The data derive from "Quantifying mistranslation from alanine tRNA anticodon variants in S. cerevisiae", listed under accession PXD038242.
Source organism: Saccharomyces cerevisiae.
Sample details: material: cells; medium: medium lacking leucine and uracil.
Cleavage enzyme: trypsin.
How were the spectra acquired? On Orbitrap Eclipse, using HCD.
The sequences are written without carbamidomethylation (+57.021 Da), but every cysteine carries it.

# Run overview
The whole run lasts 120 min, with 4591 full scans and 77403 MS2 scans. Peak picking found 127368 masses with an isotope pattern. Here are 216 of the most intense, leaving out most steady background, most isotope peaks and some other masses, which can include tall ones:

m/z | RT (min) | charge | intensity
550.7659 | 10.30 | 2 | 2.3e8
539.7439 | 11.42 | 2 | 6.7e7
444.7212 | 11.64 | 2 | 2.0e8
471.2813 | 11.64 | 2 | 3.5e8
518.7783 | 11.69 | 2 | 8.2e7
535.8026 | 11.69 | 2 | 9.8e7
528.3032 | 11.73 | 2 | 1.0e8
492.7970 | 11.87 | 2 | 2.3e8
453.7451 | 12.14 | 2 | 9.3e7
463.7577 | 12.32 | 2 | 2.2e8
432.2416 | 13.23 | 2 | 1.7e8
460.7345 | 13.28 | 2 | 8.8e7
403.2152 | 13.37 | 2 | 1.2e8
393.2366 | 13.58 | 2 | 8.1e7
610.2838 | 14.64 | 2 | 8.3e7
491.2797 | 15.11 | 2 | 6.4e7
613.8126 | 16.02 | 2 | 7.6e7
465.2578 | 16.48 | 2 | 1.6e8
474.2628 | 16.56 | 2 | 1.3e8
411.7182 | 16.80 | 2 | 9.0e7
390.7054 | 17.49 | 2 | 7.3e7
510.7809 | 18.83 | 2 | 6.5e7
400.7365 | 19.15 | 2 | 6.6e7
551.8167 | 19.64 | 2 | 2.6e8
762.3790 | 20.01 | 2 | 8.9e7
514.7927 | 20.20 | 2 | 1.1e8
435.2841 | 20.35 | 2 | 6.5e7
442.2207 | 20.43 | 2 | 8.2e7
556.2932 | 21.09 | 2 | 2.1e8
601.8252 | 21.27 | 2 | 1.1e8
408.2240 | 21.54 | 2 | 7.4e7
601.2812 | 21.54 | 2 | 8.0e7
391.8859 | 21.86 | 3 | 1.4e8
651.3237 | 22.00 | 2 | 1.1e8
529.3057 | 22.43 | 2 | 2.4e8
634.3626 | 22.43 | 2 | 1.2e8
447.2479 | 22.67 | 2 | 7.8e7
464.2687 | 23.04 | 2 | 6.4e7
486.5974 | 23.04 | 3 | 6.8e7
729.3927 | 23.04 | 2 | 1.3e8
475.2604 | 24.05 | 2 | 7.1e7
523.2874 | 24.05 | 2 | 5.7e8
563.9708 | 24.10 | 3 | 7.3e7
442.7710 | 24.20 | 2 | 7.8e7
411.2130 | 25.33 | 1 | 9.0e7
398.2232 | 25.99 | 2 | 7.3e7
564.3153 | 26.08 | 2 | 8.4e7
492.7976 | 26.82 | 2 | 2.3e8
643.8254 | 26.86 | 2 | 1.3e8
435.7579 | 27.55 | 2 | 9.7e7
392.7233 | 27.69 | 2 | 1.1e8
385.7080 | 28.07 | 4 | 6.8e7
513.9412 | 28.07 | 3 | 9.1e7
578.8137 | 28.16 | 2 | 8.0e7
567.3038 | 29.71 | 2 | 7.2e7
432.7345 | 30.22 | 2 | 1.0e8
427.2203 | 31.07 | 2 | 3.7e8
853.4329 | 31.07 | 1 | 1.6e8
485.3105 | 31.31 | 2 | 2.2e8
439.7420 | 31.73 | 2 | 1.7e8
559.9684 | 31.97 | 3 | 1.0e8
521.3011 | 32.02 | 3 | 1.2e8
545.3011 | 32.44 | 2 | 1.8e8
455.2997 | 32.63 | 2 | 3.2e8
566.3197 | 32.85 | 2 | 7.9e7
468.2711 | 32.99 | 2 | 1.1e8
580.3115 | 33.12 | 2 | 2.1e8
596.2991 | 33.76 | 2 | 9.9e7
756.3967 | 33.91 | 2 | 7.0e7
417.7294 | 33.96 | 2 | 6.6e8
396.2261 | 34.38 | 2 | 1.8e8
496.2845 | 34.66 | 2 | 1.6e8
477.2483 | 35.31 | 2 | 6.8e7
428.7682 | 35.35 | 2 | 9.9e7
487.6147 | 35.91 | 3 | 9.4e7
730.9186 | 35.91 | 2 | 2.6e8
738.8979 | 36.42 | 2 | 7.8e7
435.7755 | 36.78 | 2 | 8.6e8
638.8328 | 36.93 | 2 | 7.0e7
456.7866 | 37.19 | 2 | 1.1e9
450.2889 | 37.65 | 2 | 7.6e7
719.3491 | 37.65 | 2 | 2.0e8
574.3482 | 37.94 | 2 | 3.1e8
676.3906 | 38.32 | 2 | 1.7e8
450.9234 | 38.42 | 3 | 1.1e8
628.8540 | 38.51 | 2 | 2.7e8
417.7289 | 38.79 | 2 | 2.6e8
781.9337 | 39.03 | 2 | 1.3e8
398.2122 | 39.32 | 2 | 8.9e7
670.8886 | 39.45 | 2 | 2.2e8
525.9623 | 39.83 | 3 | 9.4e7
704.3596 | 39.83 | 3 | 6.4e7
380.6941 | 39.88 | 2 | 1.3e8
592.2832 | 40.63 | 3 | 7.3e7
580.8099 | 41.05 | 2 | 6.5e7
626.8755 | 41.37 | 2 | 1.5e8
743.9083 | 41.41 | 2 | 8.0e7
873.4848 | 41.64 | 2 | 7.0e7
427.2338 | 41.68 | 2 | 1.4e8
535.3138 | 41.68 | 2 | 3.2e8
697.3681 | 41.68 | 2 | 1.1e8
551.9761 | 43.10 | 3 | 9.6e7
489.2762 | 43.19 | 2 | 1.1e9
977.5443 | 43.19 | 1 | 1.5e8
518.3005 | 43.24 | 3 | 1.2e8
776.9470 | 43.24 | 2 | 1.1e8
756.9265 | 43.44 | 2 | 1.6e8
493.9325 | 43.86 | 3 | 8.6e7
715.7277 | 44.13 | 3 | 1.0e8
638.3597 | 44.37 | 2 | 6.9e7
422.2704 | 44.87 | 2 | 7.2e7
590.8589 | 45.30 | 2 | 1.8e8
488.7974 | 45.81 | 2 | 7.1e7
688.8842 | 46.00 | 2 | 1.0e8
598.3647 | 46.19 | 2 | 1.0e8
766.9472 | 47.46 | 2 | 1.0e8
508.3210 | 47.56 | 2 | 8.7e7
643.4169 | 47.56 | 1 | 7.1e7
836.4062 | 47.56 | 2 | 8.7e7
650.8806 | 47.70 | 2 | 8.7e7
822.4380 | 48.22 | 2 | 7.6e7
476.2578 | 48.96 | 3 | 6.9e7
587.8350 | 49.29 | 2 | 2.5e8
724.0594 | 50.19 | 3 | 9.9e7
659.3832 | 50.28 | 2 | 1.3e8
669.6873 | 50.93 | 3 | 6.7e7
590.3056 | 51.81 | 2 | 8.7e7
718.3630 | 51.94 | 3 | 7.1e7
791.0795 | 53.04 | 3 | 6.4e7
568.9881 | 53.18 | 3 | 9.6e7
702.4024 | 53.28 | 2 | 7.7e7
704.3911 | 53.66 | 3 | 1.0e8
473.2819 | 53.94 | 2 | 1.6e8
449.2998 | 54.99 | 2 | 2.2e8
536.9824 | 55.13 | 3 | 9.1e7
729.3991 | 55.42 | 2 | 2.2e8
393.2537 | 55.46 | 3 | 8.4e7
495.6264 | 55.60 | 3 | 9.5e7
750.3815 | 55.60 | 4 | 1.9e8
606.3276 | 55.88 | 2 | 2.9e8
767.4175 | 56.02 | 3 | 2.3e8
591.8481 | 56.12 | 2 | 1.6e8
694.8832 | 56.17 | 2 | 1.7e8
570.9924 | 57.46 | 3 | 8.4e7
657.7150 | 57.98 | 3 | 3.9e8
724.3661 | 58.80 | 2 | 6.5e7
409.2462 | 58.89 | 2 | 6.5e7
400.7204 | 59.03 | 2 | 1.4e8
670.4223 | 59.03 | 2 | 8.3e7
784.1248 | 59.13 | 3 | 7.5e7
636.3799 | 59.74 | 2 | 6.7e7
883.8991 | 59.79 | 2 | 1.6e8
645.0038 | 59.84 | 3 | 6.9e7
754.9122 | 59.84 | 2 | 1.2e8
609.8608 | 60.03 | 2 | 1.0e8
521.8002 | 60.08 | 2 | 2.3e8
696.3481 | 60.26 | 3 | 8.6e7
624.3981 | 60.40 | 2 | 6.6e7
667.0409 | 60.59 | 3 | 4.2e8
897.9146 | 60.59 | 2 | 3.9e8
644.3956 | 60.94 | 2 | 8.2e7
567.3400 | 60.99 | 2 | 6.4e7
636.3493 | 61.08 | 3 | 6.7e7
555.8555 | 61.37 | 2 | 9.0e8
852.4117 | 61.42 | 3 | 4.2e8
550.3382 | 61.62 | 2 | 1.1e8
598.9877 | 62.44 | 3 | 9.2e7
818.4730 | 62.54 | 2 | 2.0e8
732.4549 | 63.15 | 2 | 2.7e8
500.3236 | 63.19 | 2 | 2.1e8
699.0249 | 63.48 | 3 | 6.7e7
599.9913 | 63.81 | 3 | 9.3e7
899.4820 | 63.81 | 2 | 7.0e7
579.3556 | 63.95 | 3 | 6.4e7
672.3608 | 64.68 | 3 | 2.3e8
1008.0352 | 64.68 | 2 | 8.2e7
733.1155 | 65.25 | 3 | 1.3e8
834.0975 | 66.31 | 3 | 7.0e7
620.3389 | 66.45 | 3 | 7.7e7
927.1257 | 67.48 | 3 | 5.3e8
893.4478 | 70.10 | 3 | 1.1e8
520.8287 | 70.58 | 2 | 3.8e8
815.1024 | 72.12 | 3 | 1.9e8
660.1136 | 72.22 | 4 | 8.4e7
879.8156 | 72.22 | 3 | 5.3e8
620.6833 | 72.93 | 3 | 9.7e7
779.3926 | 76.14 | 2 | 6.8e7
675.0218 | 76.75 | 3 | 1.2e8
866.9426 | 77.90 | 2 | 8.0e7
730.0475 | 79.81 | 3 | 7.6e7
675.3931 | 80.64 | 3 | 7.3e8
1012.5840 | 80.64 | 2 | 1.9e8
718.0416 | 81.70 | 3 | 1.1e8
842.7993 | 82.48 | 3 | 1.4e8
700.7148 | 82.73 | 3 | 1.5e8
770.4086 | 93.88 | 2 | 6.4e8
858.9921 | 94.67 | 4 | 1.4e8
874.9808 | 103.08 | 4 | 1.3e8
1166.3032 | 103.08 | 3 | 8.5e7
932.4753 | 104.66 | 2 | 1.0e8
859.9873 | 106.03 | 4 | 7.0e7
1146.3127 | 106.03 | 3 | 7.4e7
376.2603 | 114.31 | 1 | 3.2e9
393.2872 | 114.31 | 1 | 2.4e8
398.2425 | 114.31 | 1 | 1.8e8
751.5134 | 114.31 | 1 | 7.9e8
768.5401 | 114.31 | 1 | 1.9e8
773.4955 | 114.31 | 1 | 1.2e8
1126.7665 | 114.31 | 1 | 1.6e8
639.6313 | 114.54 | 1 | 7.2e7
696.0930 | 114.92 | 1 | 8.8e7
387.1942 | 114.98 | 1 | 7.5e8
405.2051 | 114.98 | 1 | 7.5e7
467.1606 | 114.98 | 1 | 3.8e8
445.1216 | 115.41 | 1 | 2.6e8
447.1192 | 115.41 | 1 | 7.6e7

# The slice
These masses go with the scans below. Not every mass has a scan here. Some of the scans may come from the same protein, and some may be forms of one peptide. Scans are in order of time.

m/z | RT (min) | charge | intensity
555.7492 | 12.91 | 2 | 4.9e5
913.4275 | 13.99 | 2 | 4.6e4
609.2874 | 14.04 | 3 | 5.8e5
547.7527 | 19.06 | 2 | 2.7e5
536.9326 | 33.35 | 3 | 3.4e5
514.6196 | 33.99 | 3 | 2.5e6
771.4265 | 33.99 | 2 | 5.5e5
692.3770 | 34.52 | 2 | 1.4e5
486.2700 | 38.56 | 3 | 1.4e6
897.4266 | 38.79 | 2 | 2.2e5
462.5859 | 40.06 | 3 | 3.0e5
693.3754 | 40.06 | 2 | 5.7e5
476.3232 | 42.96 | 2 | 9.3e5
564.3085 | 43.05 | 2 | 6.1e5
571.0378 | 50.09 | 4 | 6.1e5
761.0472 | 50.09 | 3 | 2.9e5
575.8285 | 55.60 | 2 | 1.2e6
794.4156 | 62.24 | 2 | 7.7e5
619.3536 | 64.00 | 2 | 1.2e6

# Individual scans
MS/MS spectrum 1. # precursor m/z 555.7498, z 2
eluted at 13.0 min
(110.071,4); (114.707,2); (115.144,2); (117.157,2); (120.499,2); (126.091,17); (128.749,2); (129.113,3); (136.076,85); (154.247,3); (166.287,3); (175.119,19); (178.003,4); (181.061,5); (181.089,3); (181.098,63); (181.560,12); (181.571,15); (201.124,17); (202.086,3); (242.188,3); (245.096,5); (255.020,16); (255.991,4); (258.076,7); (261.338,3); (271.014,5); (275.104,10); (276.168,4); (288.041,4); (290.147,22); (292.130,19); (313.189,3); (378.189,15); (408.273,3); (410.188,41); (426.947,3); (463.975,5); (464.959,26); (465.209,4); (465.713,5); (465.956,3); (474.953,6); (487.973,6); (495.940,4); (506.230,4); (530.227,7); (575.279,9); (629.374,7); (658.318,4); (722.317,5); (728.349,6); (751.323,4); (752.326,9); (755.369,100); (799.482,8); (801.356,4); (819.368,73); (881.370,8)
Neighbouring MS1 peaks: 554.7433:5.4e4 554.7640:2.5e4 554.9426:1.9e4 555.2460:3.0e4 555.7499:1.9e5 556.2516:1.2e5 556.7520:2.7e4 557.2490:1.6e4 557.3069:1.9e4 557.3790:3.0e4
Labelled peaks: 126.091 (imm. K(ac)-17), 129.113 (imm. R), 136.076 (imm. Y), 175.119 (y1), 275.104 (b2-17), 290.147 (y2), 292.130 (b2), 378.189 (y6-64^2+), 410.188 (y6^2+), 465.209 (y7-18^2+), 530.227 (int. PM[Oxidation]K[Acetyl]D), 575.279 (y4), 658.318 (y5-64), 722.317 (y5), 755.369 (y6-64), 801.356 (y6-18), 819.368 (y6)
Candidate: YQPM[Oxidation]K[Acetyl]DDR, 0.99
Source protein: Flavin carrier protein 2 (FLC2, P39719)

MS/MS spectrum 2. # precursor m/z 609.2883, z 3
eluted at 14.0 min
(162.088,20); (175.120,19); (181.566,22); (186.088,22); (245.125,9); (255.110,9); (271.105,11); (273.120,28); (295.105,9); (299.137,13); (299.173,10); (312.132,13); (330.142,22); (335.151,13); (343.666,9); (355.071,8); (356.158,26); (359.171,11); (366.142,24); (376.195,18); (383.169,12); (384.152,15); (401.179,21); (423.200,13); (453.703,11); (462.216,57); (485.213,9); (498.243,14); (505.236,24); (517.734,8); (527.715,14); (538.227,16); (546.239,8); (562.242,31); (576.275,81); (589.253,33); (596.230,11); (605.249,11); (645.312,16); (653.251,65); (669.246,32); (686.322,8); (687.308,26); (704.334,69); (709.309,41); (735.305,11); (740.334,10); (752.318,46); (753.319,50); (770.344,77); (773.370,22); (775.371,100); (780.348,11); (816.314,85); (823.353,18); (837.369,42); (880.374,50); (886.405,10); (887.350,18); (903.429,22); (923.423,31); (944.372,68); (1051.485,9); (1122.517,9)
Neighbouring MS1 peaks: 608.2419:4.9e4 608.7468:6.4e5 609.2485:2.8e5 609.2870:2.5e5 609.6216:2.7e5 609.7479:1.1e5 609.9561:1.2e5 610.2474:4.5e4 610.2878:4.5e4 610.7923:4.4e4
Labelled peaks: 175.120 (y1), 245.125 (y2-17), 343.666 (y6-18^2+), 359.171 (y3-17), 376.195 (y3), 423.200 (b4), 453.703 (b8-17^2+), 462.216 (b8^2+), 505.236 (y4), 517.734 (b9-17^2+), 538.227 (b5), 576.275 (y5), 686.322 (y6-18), 687.308 (y6-17), 704.334 (y6), 735.305 (b7-18), 753.319 (b7), 775.371 (y7), 886.405 (y8-17), 903.429 (y8), 923.423 (b8), 1051.485 (b9), 1122.517 (b10)
Candidate: DGIHDTNK[Acetyl]QAQAENSR, 0.99
Source protein: Protein SSO1 (SSO1, P32867)

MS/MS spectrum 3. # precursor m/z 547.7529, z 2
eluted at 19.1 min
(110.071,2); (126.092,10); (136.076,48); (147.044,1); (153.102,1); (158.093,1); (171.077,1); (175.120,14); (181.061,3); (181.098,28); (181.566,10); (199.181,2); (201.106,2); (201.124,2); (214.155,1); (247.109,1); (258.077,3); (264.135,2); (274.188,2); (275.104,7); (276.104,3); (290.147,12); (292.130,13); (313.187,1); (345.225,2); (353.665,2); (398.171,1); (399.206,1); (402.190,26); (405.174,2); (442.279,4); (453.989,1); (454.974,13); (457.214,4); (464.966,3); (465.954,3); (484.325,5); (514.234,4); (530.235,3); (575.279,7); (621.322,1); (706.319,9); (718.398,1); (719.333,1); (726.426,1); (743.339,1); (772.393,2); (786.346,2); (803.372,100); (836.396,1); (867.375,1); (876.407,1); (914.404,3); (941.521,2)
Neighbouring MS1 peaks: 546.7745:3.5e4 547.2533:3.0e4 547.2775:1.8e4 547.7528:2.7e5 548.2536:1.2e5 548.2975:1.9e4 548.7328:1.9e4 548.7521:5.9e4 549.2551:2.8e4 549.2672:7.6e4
Against scan 1, this peptide measures about 15.99 Da lighter. The peaks in common include scan 1's b2, y1, y2 and y4. Moved by the same mass, divided by the ion's charge: scan 1's y5 to 706.319, y6 to 803.372, y6^2+ to 402.190.
Labelled peaks: 126.092 (imm. K(ac)-17), 136.076 (imm. Y), 158.093 (y1-17), 175.120 (y1), 264.135 (a2), 275.104 (b2-17), 290.147 (y2), 292.130 (b2), 353.665 (y5^2+), 399.206 (int. PMK[Acetyl]), 402.190 (y6^2+), 405.174 (y3), 457.214 (y7-18^2+), 514.234 (int. PMK[Acetyl]D), 575.279 (y4), 706.319 (y5), 786.346 (y6-17), 803.372 (y6), 914.404 (y7-17)
Candidate: YQPMK[Acetyl]DDR, 0.99
Source protein: Flavin carrier protein 2 (FLC2, P39719)

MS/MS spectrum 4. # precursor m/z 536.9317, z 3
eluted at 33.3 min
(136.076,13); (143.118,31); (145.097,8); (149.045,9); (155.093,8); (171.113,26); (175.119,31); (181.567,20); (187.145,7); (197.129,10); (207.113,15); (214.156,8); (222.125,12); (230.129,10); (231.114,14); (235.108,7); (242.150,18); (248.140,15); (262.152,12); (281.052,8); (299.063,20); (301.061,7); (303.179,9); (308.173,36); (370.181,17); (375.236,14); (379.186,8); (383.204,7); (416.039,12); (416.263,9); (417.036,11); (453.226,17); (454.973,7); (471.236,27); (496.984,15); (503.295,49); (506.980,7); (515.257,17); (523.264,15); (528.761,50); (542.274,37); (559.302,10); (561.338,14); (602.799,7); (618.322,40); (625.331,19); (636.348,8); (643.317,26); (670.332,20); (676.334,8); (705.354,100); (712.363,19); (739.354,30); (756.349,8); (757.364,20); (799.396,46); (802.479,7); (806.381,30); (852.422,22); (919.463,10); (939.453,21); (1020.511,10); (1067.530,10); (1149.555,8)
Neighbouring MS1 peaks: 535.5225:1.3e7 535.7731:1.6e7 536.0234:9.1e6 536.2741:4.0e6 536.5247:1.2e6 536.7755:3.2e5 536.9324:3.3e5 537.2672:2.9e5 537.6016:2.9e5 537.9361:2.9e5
Labelled peaks: 136.076 (imm. Y), 143.118 (imm. K(ac)), 175.119 (y1), 207.113 (int. YA-28), 214.156 (int. LQ-28), 235.108 (int. YA), 242.150 (int. LQ), 303.179 (y2), 308.173 (b2), 370.181 (b6-18^2+), 379.186 (b6^2+), 416.263 (y3), 453.226 (b3-18), 471.236 (b3), 503.295 (y4), 542.274 (b4), 618.322 (y5), 670.332 (b5), 705.354 (y6), 739.354 (b6-18), 757.364 (b6), 852.422 (y7), 939.453 (y8)
Candidate: HK[Acetyl]YAQSFSDSLQR, 0.99
Source protein: Cytokinesis protein 3 (CYK3, Q07533)

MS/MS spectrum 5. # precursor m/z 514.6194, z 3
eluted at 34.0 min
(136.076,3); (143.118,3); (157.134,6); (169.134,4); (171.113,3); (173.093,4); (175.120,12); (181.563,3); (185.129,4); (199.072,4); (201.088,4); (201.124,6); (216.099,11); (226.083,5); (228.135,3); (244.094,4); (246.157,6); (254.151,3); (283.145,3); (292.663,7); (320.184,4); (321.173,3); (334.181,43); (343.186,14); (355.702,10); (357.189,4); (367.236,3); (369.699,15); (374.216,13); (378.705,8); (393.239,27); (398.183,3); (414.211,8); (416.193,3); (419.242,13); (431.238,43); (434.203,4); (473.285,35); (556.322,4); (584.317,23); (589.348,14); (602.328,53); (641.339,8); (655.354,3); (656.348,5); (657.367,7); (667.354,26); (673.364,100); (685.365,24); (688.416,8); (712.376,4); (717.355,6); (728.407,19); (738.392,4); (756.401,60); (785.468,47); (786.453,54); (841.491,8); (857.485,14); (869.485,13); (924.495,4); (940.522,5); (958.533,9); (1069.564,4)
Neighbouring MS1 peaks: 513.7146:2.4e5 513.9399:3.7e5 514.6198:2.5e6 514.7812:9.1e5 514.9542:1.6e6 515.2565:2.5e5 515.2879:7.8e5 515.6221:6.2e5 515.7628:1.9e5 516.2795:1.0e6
Labelled peaks: 143.118 (imm. K(ac)), 157.134 (int. AL-28), 173.093 (int. TA), 175.120 (y1), 185.129 (int. AL), 201.088 (int. EA), 228.135 (int. VQ), 246.157 (y2), 292.663 (b5^2+), 334.181 (b6-18^2+), 343.186 (b6^2+), 357.189 (y3-17), 369.699 (b7-18^2+), 374.216 (y3), 378.705 (b7^2+), 414.211 (b4), 473.285 (y4), 556.322 (a5), 584.317 (b5), 602.328 (y5), 655.354 (y6-18), 657.367 (a6), 667.354 (b6-18), 673.364 (y6), 685.365 (b6), 728.407 (a7), 738.392 (b7-18), 756.401 (b7), 786.453 (y7), 841.491 (a8), 857.485 (y8), 869.485 (b8), 940.522 (b9), 958.533 (y9), 1069.564 (b10)
Candidate: RGEAK[Acetyl]TALAEVQAR, 0.99
Source protein: Protein SSO1 (SSO1, P32867) (or a close relative)

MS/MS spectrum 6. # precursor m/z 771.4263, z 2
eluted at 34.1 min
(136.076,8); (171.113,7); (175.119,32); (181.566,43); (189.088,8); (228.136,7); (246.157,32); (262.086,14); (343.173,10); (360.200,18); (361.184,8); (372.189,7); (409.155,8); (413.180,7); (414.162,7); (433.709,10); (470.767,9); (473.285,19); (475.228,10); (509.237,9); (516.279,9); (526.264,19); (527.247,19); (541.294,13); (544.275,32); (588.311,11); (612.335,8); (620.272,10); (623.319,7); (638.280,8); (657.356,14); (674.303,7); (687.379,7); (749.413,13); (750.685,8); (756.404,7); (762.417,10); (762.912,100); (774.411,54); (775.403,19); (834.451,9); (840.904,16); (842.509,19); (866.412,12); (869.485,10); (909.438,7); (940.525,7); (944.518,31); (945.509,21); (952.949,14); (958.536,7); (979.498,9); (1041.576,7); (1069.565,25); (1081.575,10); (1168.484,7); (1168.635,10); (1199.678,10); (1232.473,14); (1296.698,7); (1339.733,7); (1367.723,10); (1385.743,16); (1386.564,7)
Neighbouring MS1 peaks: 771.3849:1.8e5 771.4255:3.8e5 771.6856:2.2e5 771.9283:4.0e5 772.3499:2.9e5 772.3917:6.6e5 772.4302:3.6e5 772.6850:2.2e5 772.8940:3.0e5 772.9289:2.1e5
The same neutral mass as scan 5, at another charge and at about the same time. Shared peaks include that scan's b7, b8, b9, b10, y1, y2, y4 and y9.
Labelled peaks: 175.119 (y1), 246.157 (y2), 343.173 (b3), 470.767 (b9^2+), 473.285 (y4), 756.404 (b7), 762.417 (precursor-18^2+), 762.912 (precursor-17^2+), 869.485 (b8), 940.525 (b9), 958.536 (y9), 1041.576 (a10), 1069.565 (b10), 1168.635 (b11), 1199.678 (y11), 1296.698 (b12), 1339.733 (a13), 1367.723 (b13), 1385.743 (y13)
Candidate: RGEAK[Acetyl]TALAEVQAR, 0.99
Source protein: Protein SSO1 (SSO1, P32867) (or a close relative)

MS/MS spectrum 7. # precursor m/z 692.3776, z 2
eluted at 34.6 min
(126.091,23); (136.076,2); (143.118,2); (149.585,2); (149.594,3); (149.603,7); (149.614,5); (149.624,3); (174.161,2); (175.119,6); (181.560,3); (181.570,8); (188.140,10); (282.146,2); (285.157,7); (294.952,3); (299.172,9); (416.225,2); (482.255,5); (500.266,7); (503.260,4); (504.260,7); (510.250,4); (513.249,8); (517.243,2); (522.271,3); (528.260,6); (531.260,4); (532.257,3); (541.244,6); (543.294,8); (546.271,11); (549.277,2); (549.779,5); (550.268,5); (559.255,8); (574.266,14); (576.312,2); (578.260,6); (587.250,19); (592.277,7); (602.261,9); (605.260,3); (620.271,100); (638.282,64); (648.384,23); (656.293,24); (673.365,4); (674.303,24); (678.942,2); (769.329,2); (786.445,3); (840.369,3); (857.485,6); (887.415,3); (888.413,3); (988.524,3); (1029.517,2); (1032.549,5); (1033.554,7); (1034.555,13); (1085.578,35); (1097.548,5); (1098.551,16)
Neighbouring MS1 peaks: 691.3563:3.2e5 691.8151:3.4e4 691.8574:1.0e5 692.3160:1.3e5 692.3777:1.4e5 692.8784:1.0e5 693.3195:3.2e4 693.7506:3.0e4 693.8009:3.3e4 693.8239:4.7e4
Labelled peaks: 126.091 (imm. K(ac)-17), 143.118 (a1), 175.119 (y1), 282.146 (b2-17), 299.172 (b2), 416.225 (y4), 503.260 (y5), 543.294 (y10^2+), 673.365 (y6), 786.445 (y7), 857.485 (y8), 988.524 (y9), 1085.578 (y10)
Candidate: K[Acetyl]QPMAIK[Acetyl]SPSGR, 0.40; none of these, 0.60
Source protein: Cytokinesis protein 3 (CYK3, Q07533), if the peptide is right

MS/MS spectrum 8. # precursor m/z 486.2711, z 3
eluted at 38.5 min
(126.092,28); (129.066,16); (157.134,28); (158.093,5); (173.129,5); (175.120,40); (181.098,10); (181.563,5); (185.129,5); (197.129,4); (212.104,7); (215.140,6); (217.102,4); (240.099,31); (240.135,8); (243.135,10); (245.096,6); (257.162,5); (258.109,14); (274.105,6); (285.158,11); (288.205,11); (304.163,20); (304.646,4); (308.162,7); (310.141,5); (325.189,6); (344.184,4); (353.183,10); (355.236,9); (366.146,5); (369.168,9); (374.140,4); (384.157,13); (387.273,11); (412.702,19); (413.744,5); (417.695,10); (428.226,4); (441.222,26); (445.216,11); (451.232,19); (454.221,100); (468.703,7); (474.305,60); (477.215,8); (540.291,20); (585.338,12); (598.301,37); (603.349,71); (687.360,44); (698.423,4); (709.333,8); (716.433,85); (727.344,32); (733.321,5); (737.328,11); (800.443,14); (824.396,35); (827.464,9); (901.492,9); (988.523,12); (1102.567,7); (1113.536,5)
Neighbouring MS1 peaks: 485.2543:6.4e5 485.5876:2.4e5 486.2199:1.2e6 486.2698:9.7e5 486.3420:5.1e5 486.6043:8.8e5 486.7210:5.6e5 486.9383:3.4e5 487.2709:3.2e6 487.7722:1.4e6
Labelled peaks: nothing assigned
Candidate: no confident match

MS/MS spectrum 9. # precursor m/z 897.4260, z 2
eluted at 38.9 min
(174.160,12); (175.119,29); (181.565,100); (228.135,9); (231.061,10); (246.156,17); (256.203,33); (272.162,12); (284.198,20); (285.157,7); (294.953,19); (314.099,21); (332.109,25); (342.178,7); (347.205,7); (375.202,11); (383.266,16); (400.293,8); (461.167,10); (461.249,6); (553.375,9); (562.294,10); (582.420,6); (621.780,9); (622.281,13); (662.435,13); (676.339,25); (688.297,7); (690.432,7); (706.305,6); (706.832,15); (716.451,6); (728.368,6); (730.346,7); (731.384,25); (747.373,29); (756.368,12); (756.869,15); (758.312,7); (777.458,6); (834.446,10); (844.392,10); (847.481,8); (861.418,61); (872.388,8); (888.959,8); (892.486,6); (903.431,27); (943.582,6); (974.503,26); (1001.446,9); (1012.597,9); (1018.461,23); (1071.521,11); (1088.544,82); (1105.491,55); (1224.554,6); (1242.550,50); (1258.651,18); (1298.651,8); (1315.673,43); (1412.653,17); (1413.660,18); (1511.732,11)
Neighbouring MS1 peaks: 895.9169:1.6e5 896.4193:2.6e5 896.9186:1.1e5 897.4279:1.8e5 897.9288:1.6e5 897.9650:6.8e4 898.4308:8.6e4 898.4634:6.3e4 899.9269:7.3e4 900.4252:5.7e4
Labelled peaks: 175.119 (y1), 228.135 (int. GK[Acetyl]), 231.061 (b2), 246.156 (y2), 285.157 (int. K[Acetyl]N), 314.099 (b3-18), 332.109 (b3), 342.178 (int. GK[Acetyl]N), 347.205 (y3), 375.202 (int. FGK[Acetyl]), 461.167 (b4-18), 461.249 (y4), 562.294 (y5), 676.339 (y6), 688.297 (b6-18), 706.305 (b6), 730.346 (y7-17), 747.373 (y7), 844.392 (y8-17), 861.418 (y8), 974.503 (y9), 1071.521 (y10-17), 1088.544 (y10), 1258.651 (y11), 1298.651 (y12-17), 1315.673 (y12)
Candidate: DDTFGK[Acetyl]NLNANTNTAR, 0.99
Source protein: Flavin carrier protein 2 (FLC2, P39719)

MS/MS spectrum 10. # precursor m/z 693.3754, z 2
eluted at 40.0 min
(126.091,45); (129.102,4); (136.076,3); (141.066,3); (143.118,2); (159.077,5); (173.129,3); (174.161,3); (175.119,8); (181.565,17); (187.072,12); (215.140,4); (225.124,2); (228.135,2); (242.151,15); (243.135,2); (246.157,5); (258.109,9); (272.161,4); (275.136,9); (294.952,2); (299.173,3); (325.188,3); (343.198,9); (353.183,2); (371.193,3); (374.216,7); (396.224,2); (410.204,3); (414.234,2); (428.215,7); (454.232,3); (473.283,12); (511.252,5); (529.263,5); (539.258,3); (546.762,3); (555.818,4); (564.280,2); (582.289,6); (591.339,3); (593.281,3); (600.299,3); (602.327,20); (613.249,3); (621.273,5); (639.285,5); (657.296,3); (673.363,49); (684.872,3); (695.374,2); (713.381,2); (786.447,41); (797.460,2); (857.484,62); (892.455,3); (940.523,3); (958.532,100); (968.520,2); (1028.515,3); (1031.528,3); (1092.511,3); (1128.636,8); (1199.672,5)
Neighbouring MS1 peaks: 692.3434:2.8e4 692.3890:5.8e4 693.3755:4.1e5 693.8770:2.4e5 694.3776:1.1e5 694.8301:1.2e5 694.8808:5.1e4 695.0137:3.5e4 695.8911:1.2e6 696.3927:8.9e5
Compared with scan 5, the neutral mass is about 156.10 Da lighter. Shared peaks include scan 5's y2, y3, y4, y5, y6, y7, y8 and y9. Moved by the same mass: that scan's b4 to 258.109 (b3 here), b5 to 428.215 (b4 here), b6 to 529.263 (b5 here), b7 to 600.299 (b6 here), b8 to 713.381 (b7 here).
Labelled peaks: 126.091 (imm. K(ac)-17), 143.118 (imm. K(ac)), 159.077 (a2), 175.119 (y1), 187.072 (b2), 228.135 (int. VQ), 242.151 (int. AK[Acetyl]), 246.157 (y2), 258.109 (b3), 272.161 (int. K[Acetyl]T), 299.173 (int. VQA), 325.188 (int. AK[Acetyl]T-18), 343.198 (int. AK[Acetyl]T), 353.183 (int. EAK[Acetyl]-18), 371.193 (int. EAK[Acetyl]), 374.216 (y3), 410.204 (b4-18), 414.234 (int. AK[Acetyl]TA), 428.215 (b4), 473.283 (y4), 511.252 (b5-18), 529.263 (b5), 555.818 (y10-18^2+), 582.289 (b6-18), 591.339 (y11-18^2+), 600.299 (b6), 602.327 (y5), 673.363 (y6), 695.374 (b7-18), 713.381 (b7), 786.447 (y7), 857.484 (y8), 940.523 (y9-18), 958.532 (y9), 1128.636 (y10), 1199.672 (y11)
Candidate: GEAK[Acetyl]TALAEVQAR, 0.99
Source protein: Protein SSO1 (SSO1, P32867) (or a close relative)

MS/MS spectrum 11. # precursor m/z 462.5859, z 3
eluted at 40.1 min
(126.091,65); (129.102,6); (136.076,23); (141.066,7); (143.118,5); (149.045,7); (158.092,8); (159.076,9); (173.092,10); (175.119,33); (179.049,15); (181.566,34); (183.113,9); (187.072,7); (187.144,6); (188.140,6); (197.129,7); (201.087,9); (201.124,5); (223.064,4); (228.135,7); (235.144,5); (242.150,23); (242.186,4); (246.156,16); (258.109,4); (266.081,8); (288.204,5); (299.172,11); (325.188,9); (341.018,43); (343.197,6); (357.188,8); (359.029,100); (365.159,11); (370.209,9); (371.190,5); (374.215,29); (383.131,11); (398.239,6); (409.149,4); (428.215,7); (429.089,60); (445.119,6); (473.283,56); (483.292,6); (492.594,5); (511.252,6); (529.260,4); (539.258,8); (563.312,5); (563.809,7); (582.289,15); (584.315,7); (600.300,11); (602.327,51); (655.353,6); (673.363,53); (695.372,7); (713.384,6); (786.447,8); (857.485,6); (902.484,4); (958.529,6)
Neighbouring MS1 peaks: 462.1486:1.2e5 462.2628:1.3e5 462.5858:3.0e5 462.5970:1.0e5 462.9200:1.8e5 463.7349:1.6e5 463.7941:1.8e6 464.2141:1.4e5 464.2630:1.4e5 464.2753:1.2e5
Same neutral mass as scan 10, at another charge and at about the same time. Recurring here: that scan's y2, y3, y4, y5, y6, y7, y8 and y9.
Labelled peaks: 126.091 (imm. K(ac)-17), 143.118 (imm. K(ac)), 158.092 (y1-17), 159.076 (a2), 175.119 (y1), 187.072 (b2), 246.156 (y2), 258.109 (b3), 299.172 (int. VQA), 325.188 (int. AK[Acetyl]T-18), 343.197 (int. AK[Acetyl]T), 374.215 (y3), 428.215 (b4), 473.283 (y4), 511.252 (b5-18), 529.260 (b5), 582.289 (b6-18), 584.315 (y5-18), 600.300 (b6), 602.327 (y5), 655.353 (y6-18), 673.363 (y6), 695.372 (b7-18), 713.384 (b7), 786.447 (y7), 857.485 (y8), 958.529 (y9)
Candidate: GEAK[Acetyl]TALAEVQAR, 0.99
Source protein: Protein SSO1 (SSO1, P32867) (or a close relative)

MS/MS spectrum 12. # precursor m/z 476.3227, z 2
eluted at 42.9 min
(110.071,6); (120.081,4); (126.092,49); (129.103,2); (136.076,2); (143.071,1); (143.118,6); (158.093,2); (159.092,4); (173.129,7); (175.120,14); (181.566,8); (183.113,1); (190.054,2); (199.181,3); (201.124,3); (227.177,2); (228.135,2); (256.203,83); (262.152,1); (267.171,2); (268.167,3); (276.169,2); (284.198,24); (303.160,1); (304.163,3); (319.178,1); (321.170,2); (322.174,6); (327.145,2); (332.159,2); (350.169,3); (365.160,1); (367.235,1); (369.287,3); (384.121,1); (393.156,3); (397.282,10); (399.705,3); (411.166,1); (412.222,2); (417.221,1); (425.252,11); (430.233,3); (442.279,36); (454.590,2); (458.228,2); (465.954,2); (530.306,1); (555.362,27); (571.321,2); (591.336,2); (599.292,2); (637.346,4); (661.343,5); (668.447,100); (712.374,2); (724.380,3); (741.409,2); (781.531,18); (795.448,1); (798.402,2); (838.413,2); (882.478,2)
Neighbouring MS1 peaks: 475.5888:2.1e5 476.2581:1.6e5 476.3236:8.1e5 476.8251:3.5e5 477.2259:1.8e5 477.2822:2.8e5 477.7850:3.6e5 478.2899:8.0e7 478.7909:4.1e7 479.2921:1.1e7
Labelled peaks: 126.092 (imm. K(ac)-17), 143.118 (a1), 158.093 (y1-17), 175.120 (y1), 199.181 (int. II-28), 227.177 (int. II), 256.203 (a2), 267.171 (b2-17), 268.167 (int. PK[Acetyl]), 284.198 (b2), 369.287 (a3), 397.282 (b3), 425.252 (y3-17), 442.279 (y3), 555.362 (y4), 668.447 (y5), 781.531 (y6)
Candidate: K[Acetyl]IIIPK[Acetyl]R, 0.90
Source protein: Cytokinesis protein 3 (CYK3, Q07533)

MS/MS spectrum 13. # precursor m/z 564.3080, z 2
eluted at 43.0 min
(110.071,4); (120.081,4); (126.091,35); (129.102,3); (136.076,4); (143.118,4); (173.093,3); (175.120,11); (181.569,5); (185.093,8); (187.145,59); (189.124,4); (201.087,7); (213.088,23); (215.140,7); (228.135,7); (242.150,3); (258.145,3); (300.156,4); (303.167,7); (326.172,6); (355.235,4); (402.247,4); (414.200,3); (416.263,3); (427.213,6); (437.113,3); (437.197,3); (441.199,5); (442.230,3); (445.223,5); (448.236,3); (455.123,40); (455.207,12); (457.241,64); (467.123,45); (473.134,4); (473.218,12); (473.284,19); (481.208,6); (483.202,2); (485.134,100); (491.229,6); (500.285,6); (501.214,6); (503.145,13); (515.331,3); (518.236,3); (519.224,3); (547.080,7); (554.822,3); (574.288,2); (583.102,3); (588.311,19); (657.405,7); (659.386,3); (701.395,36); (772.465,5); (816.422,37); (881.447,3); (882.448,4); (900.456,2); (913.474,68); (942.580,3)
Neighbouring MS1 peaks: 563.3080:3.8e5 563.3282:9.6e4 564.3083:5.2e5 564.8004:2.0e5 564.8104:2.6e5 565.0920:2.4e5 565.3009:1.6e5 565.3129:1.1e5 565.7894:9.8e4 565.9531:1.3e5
Labelled peaks: 175.120 (y1), 185.093 (int. PD-28), 187.145 (a2), 213.088 (int. PD), 215.140 (b2), 228.135 (int. QV), 300.156 (int. LDA), 326.172 (int. IPD), 402.247 (y3), 414.200 (int. DAQV), 441.199 (int. PDLD), 448.236 (y8-18^2+), 457.241 (y8^2+), 473.284 (y4), 588.311 (y5), 701.395 (y6), 816.422 (y7), 913.474 (y8)
Candidate: TIPDLDAQVR, 0.99
Source protein: Flavin carrier protein 2 (FLC2, P39719)

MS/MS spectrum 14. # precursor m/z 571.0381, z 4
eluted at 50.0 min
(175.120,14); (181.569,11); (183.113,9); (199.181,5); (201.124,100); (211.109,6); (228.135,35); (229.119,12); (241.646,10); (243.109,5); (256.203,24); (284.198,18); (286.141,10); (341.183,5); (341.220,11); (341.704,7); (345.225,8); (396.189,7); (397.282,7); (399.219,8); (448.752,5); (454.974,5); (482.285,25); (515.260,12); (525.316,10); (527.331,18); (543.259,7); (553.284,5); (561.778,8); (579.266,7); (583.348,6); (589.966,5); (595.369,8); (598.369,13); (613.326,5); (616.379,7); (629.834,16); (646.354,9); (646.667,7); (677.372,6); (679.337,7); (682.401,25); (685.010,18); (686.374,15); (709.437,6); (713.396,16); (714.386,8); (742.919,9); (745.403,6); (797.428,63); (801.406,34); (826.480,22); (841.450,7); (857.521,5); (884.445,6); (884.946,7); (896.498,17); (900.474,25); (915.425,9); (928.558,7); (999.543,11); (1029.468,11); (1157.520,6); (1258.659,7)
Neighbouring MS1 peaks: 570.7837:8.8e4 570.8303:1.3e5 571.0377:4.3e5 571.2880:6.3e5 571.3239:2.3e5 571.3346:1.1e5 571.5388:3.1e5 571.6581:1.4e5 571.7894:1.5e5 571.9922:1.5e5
Labelled peaks: 175.120 (y1), 201.124 (a2), 211.109 (b2-18), 228.135 (int. IN), 229.119 (b2), 241.646 (y3^2+), 243.109 (int. NQ), 286.141 (int. DK[Acetyl]), 341.704 (y5^2+), 345.225 (y2), 399.219 (y6^2+), 448.752 (y7^2+), 482.285 (y3), 589.966 (y14^3+), 595.369 (y4), 646.667 (y15^3+), 682.401 (y5), 685.010 (y16^3+), 745.403 (y12^2+), 797.428 (y6), 884.445 (y14^2+), 884.946 (y14^2+ 13C), 896.498 (y7)
Candidate: DLDK[Acetyl]YDHTINQVDSLHK[Acetyl]R, 0.90
Source protein: Protein SSO1 (SSO1, P32867)

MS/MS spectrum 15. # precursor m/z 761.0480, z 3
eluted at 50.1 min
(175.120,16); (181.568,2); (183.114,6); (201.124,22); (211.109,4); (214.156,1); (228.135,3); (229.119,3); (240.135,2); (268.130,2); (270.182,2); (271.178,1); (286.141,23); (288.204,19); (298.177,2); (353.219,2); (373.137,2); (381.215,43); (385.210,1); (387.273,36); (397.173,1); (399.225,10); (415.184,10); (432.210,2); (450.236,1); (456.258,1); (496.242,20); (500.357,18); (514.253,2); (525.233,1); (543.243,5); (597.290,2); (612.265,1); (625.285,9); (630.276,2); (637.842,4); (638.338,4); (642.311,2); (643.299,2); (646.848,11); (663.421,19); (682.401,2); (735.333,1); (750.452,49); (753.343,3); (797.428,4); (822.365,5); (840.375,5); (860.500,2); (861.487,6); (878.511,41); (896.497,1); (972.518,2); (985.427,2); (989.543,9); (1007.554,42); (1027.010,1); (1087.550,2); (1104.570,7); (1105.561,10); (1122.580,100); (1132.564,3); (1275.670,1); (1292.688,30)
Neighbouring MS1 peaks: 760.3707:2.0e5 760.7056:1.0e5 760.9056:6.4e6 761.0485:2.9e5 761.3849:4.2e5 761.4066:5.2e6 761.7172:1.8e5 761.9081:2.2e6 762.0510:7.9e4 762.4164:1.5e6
Labelled peaks: 175.120 (y1), 201.124 (a2), 211.109 (b2-18), 229.119 (b2), 496.242 (b4-18), 514.253 (b4), 682.401 (y5), 797.428 (y6), 896.497 (y7), 1027.010 (y16^2+)
Candidate: DLDK[Acetyl]YDHTINQVDSLHK[Acetyl]R, 0.40; none of these, 0.60
Source protein: Protein SSO1 (SSO1, P32867), if the peptide is right

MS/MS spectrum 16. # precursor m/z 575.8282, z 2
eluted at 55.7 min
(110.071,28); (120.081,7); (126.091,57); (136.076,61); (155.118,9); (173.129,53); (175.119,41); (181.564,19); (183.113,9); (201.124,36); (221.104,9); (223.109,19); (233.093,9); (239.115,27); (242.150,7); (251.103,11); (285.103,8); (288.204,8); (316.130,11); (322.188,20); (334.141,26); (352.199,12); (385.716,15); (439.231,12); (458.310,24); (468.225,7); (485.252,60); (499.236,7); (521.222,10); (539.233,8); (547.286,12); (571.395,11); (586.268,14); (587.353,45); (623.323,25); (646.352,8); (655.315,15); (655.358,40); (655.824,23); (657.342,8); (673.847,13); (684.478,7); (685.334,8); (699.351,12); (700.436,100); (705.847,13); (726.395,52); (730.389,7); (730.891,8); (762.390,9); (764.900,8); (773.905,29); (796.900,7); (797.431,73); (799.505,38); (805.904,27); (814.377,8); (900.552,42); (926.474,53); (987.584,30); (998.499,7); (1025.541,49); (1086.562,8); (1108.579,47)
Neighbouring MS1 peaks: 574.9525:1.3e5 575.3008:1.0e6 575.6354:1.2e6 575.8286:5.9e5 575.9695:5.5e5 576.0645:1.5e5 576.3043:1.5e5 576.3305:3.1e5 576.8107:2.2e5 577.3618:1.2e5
Labelled peaks: 126.091 (imm. K(ac)-17), 136.076 (imm. Y), 175.119 (y1), 223.109 (a2), 233.093 (b2-18), 251.103 (b2), 288.204 (y2), 334.141 (b3-18), 458.310 (y3), 587.353 (y4), 700.436 (y5), 799.505 (y6), 900.552 (y7), 987.584 (y8)
Candidate: YSTVLEK[Acetyl]LR, 0.99
Source protein: Cytokinesis protein 3 (CYK3, Q07533)

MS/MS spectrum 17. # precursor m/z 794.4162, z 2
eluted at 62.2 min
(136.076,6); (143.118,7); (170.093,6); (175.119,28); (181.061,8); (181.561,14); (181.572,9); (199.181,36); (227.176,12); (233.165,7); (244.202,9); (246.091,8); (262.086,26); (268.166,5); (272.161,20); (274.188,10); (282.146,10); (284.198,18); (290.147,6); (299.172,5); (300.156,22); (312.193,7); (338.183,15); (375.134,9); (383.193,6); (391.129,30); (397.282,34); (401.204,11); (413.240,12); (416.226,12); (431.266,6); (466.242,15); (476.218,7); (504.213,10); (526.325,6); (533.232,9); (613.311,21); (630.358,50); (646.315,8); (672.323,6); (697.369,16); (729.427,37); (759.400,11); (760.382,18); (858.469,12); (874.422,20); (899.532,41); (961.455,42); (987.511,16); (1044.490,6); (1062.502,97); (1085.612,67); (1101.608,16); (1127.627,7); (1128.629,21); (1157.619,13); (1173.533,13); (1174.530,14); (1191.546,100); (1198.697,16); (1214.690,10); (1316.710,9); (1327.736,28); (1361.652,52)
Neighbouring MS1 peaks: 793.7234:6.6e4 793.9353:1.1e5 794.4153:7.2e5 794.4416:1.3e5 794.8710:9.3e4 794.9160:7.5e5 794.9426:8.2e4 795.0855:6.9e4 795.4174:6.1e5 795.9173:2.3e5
Labelled peaks: 136.076 (imm. Y), 143.118 (imm. K(ac)), 175.119 (y1), 199.181 (a2), 227.176 (b2), 272.161 (int. K[Acetyl]E-28), 282.146 (int. K[Acetyl]E-18), 284.198 (int. LK[Acetyl]), 300.156 (int. K[Acetyl]E), 338.183 (y2), 383.193 (int. K[Acetyl]ET-18), 397.282 (b3), 401.204 (int. K[Acetyl]ET), 413.240 (int. LK[Acetyl]E), 466.242 (y3), 526.325 (b4), 613.311 (y4), 672.323 (y10-18^2+), 760.382 (y5), 874.422 (y6), 961.455 (y7), 1044.490 (y8-18), 1062.502 (y8), 1173.533 (y9-18), 1174.530 (y9-18 13C), 1191.546 (y9), 1361.652 (y10)
Candidate: ILK[Acetyl]ETSNFFQYR, 0.99
Source protein: Flavin carrier protein 2 (FLC2, P39719)

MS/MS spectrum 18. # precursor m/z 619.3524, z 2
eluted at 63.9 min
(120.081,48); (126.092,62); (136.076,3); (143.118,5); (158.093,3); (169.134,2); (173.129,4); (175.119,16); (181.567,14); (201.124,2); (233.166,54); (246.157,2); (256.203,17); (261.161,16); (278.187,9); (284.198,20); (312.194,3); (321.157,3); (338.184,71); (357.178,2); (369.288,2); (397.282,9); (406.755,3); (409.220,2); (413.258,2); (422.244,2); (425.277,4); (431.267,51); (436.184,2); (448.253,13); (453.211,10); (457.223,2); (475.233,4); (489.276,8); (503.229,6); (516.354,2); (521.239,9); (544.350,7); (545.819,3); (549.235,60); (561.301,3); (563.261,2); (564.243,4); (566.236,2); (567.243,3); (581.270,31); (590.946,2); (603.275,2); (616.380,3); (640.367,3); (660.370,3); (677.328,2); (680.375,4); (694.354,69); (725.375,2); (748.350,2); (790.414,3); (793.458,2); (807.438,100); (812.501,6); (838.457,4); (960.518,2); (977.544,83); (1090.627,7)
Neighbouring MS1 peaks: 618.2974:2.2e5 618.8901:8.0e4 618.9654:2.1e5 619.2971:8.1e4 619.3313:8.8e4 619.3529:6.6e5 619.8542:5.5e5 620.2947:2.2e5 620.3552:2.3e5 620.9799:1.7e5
Labelled peaks: 120.081 (imm. F), 126.092 (imm. K(ac)-17), 136.076 (imm. Y), 143.118 (imm. K(ac)), 158.093 (y1-17), 175.119 (y1), 233.166 (a2), 256.203 (int. LK[Acetyl]-28), 261.161 (b2), 284.198 (int. LK[Acetyl]), 321.157 (y2-17), 338.184 (y2), 357.178 (int. IQD), 397.282 (int. LK[Acetyl]L), 413.258 (b3-18), 431.267 (b3), 436.184 (y3-17), 453.211 (y3), 489.276 (y7^2+), 516.354 (a4), 544.350 (b4), 545.819 (y8^2+), 563.261 (y4-18), 564.243 (y4-17), 581.270 (y4), 677.328 (y5-17), 694.354 (y5), 790.414 (y6-17), 807.438 (y6), 960.518 (y7-17), 977.544 (y7), 1090.627 (y8)
Candidate: FLK[Acetyl]LIQDYR, 0.99
Source protein: Protein SSO1 (SSO1, P32867) (or a close relative)

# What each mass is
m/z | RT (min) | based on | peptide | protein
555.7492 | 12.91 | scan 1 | YQPM[Oxidation]K[Acetyl]DDR | FLC2
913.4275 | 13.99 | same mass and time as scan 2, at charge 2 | DGIHDTNK[Acetyl]QAQAENSR | SSO1
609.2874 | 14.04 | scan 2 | DGIHDTNK[Acetyl]QAQAENSR | SSO1
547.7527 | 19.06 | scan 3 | YQPMK[Acetyl]DDR | FLC2
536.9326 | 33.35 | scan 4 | HK[Acetyl]YAQSFSDSLQR | CYK3
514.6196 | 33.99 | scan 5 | RGEAK[Acetyl]TALAEVQAR | SSO1 (or a close relative)
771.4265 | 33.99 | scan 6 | RGEAK[Acetyl]TALAEVQAR | SSO1 (or a close relative)
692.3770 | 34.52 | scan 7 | K[Acetyl]QPMAIK[Acetyl]SPSGR (only a guess) | CYK3, if the peptide is right
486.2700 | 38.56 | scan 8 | unassigned | -
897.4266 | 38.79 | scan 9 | DDTFGK[Acetyl]NLNANTNTAR | FLC2
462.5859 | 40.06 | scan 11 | GEAK[Acetyl]TALAEVQAR | SSO1 (or a close relative)
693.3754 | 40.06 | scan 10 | GEAK[Acetyl]TALAEVQAR | SSO1 (or a close relative)
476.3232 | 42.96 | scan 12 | K[Acetyl]IIIPK[Acetyl]R | CYK3
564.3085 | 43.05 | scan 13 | TIPDLDAQVR | FLC2
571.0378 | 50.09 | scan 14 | DLDK[Acetyl]YDHTINQVDSLHK[Acetyl]R | SSO1
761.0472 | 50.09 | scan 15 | DLDK[Acetyl]YDHTINQVDSLHK[Acetyl]R (only a guess) | SSO1, if the peptide is right
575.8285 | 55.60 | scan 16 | YSTVLEK[Acetyl]LR | CYK3
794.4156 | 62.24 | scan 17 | ILK[Acetyl]ETSNFFQYR | FLC2
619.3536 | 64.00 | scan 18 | FLK[Acetyl]LIQDYR | SSO1 (or a close relative)

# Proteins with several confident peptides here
- Scans 1, 3, 9, 13 and 17: 4 peptides of Flavin carrier protein 2 (FLC2, P39719). These scans cover residues 140-149, 382-393, 617-624 and 666-681 of its 783 residues.
- Scans 2, 5, 6, 10, 11, 14 and 18: 5 peptides of Protein SSO1 (SSO1, P32867). These scans cover residues 46-63, 104-119, 122-130 and 183-196 of its 290 residues. 3 of the peptides could also come from a close relative. Scan 15 may belong here too.
- Scans 4, 12 and 16: 3 peptides of Cytokinesis protein 3 (CYK3, Q07533). These scans cover residues 287-299, 334-340 and 477-485 of its 885 residues. Scan 7 may belong here too.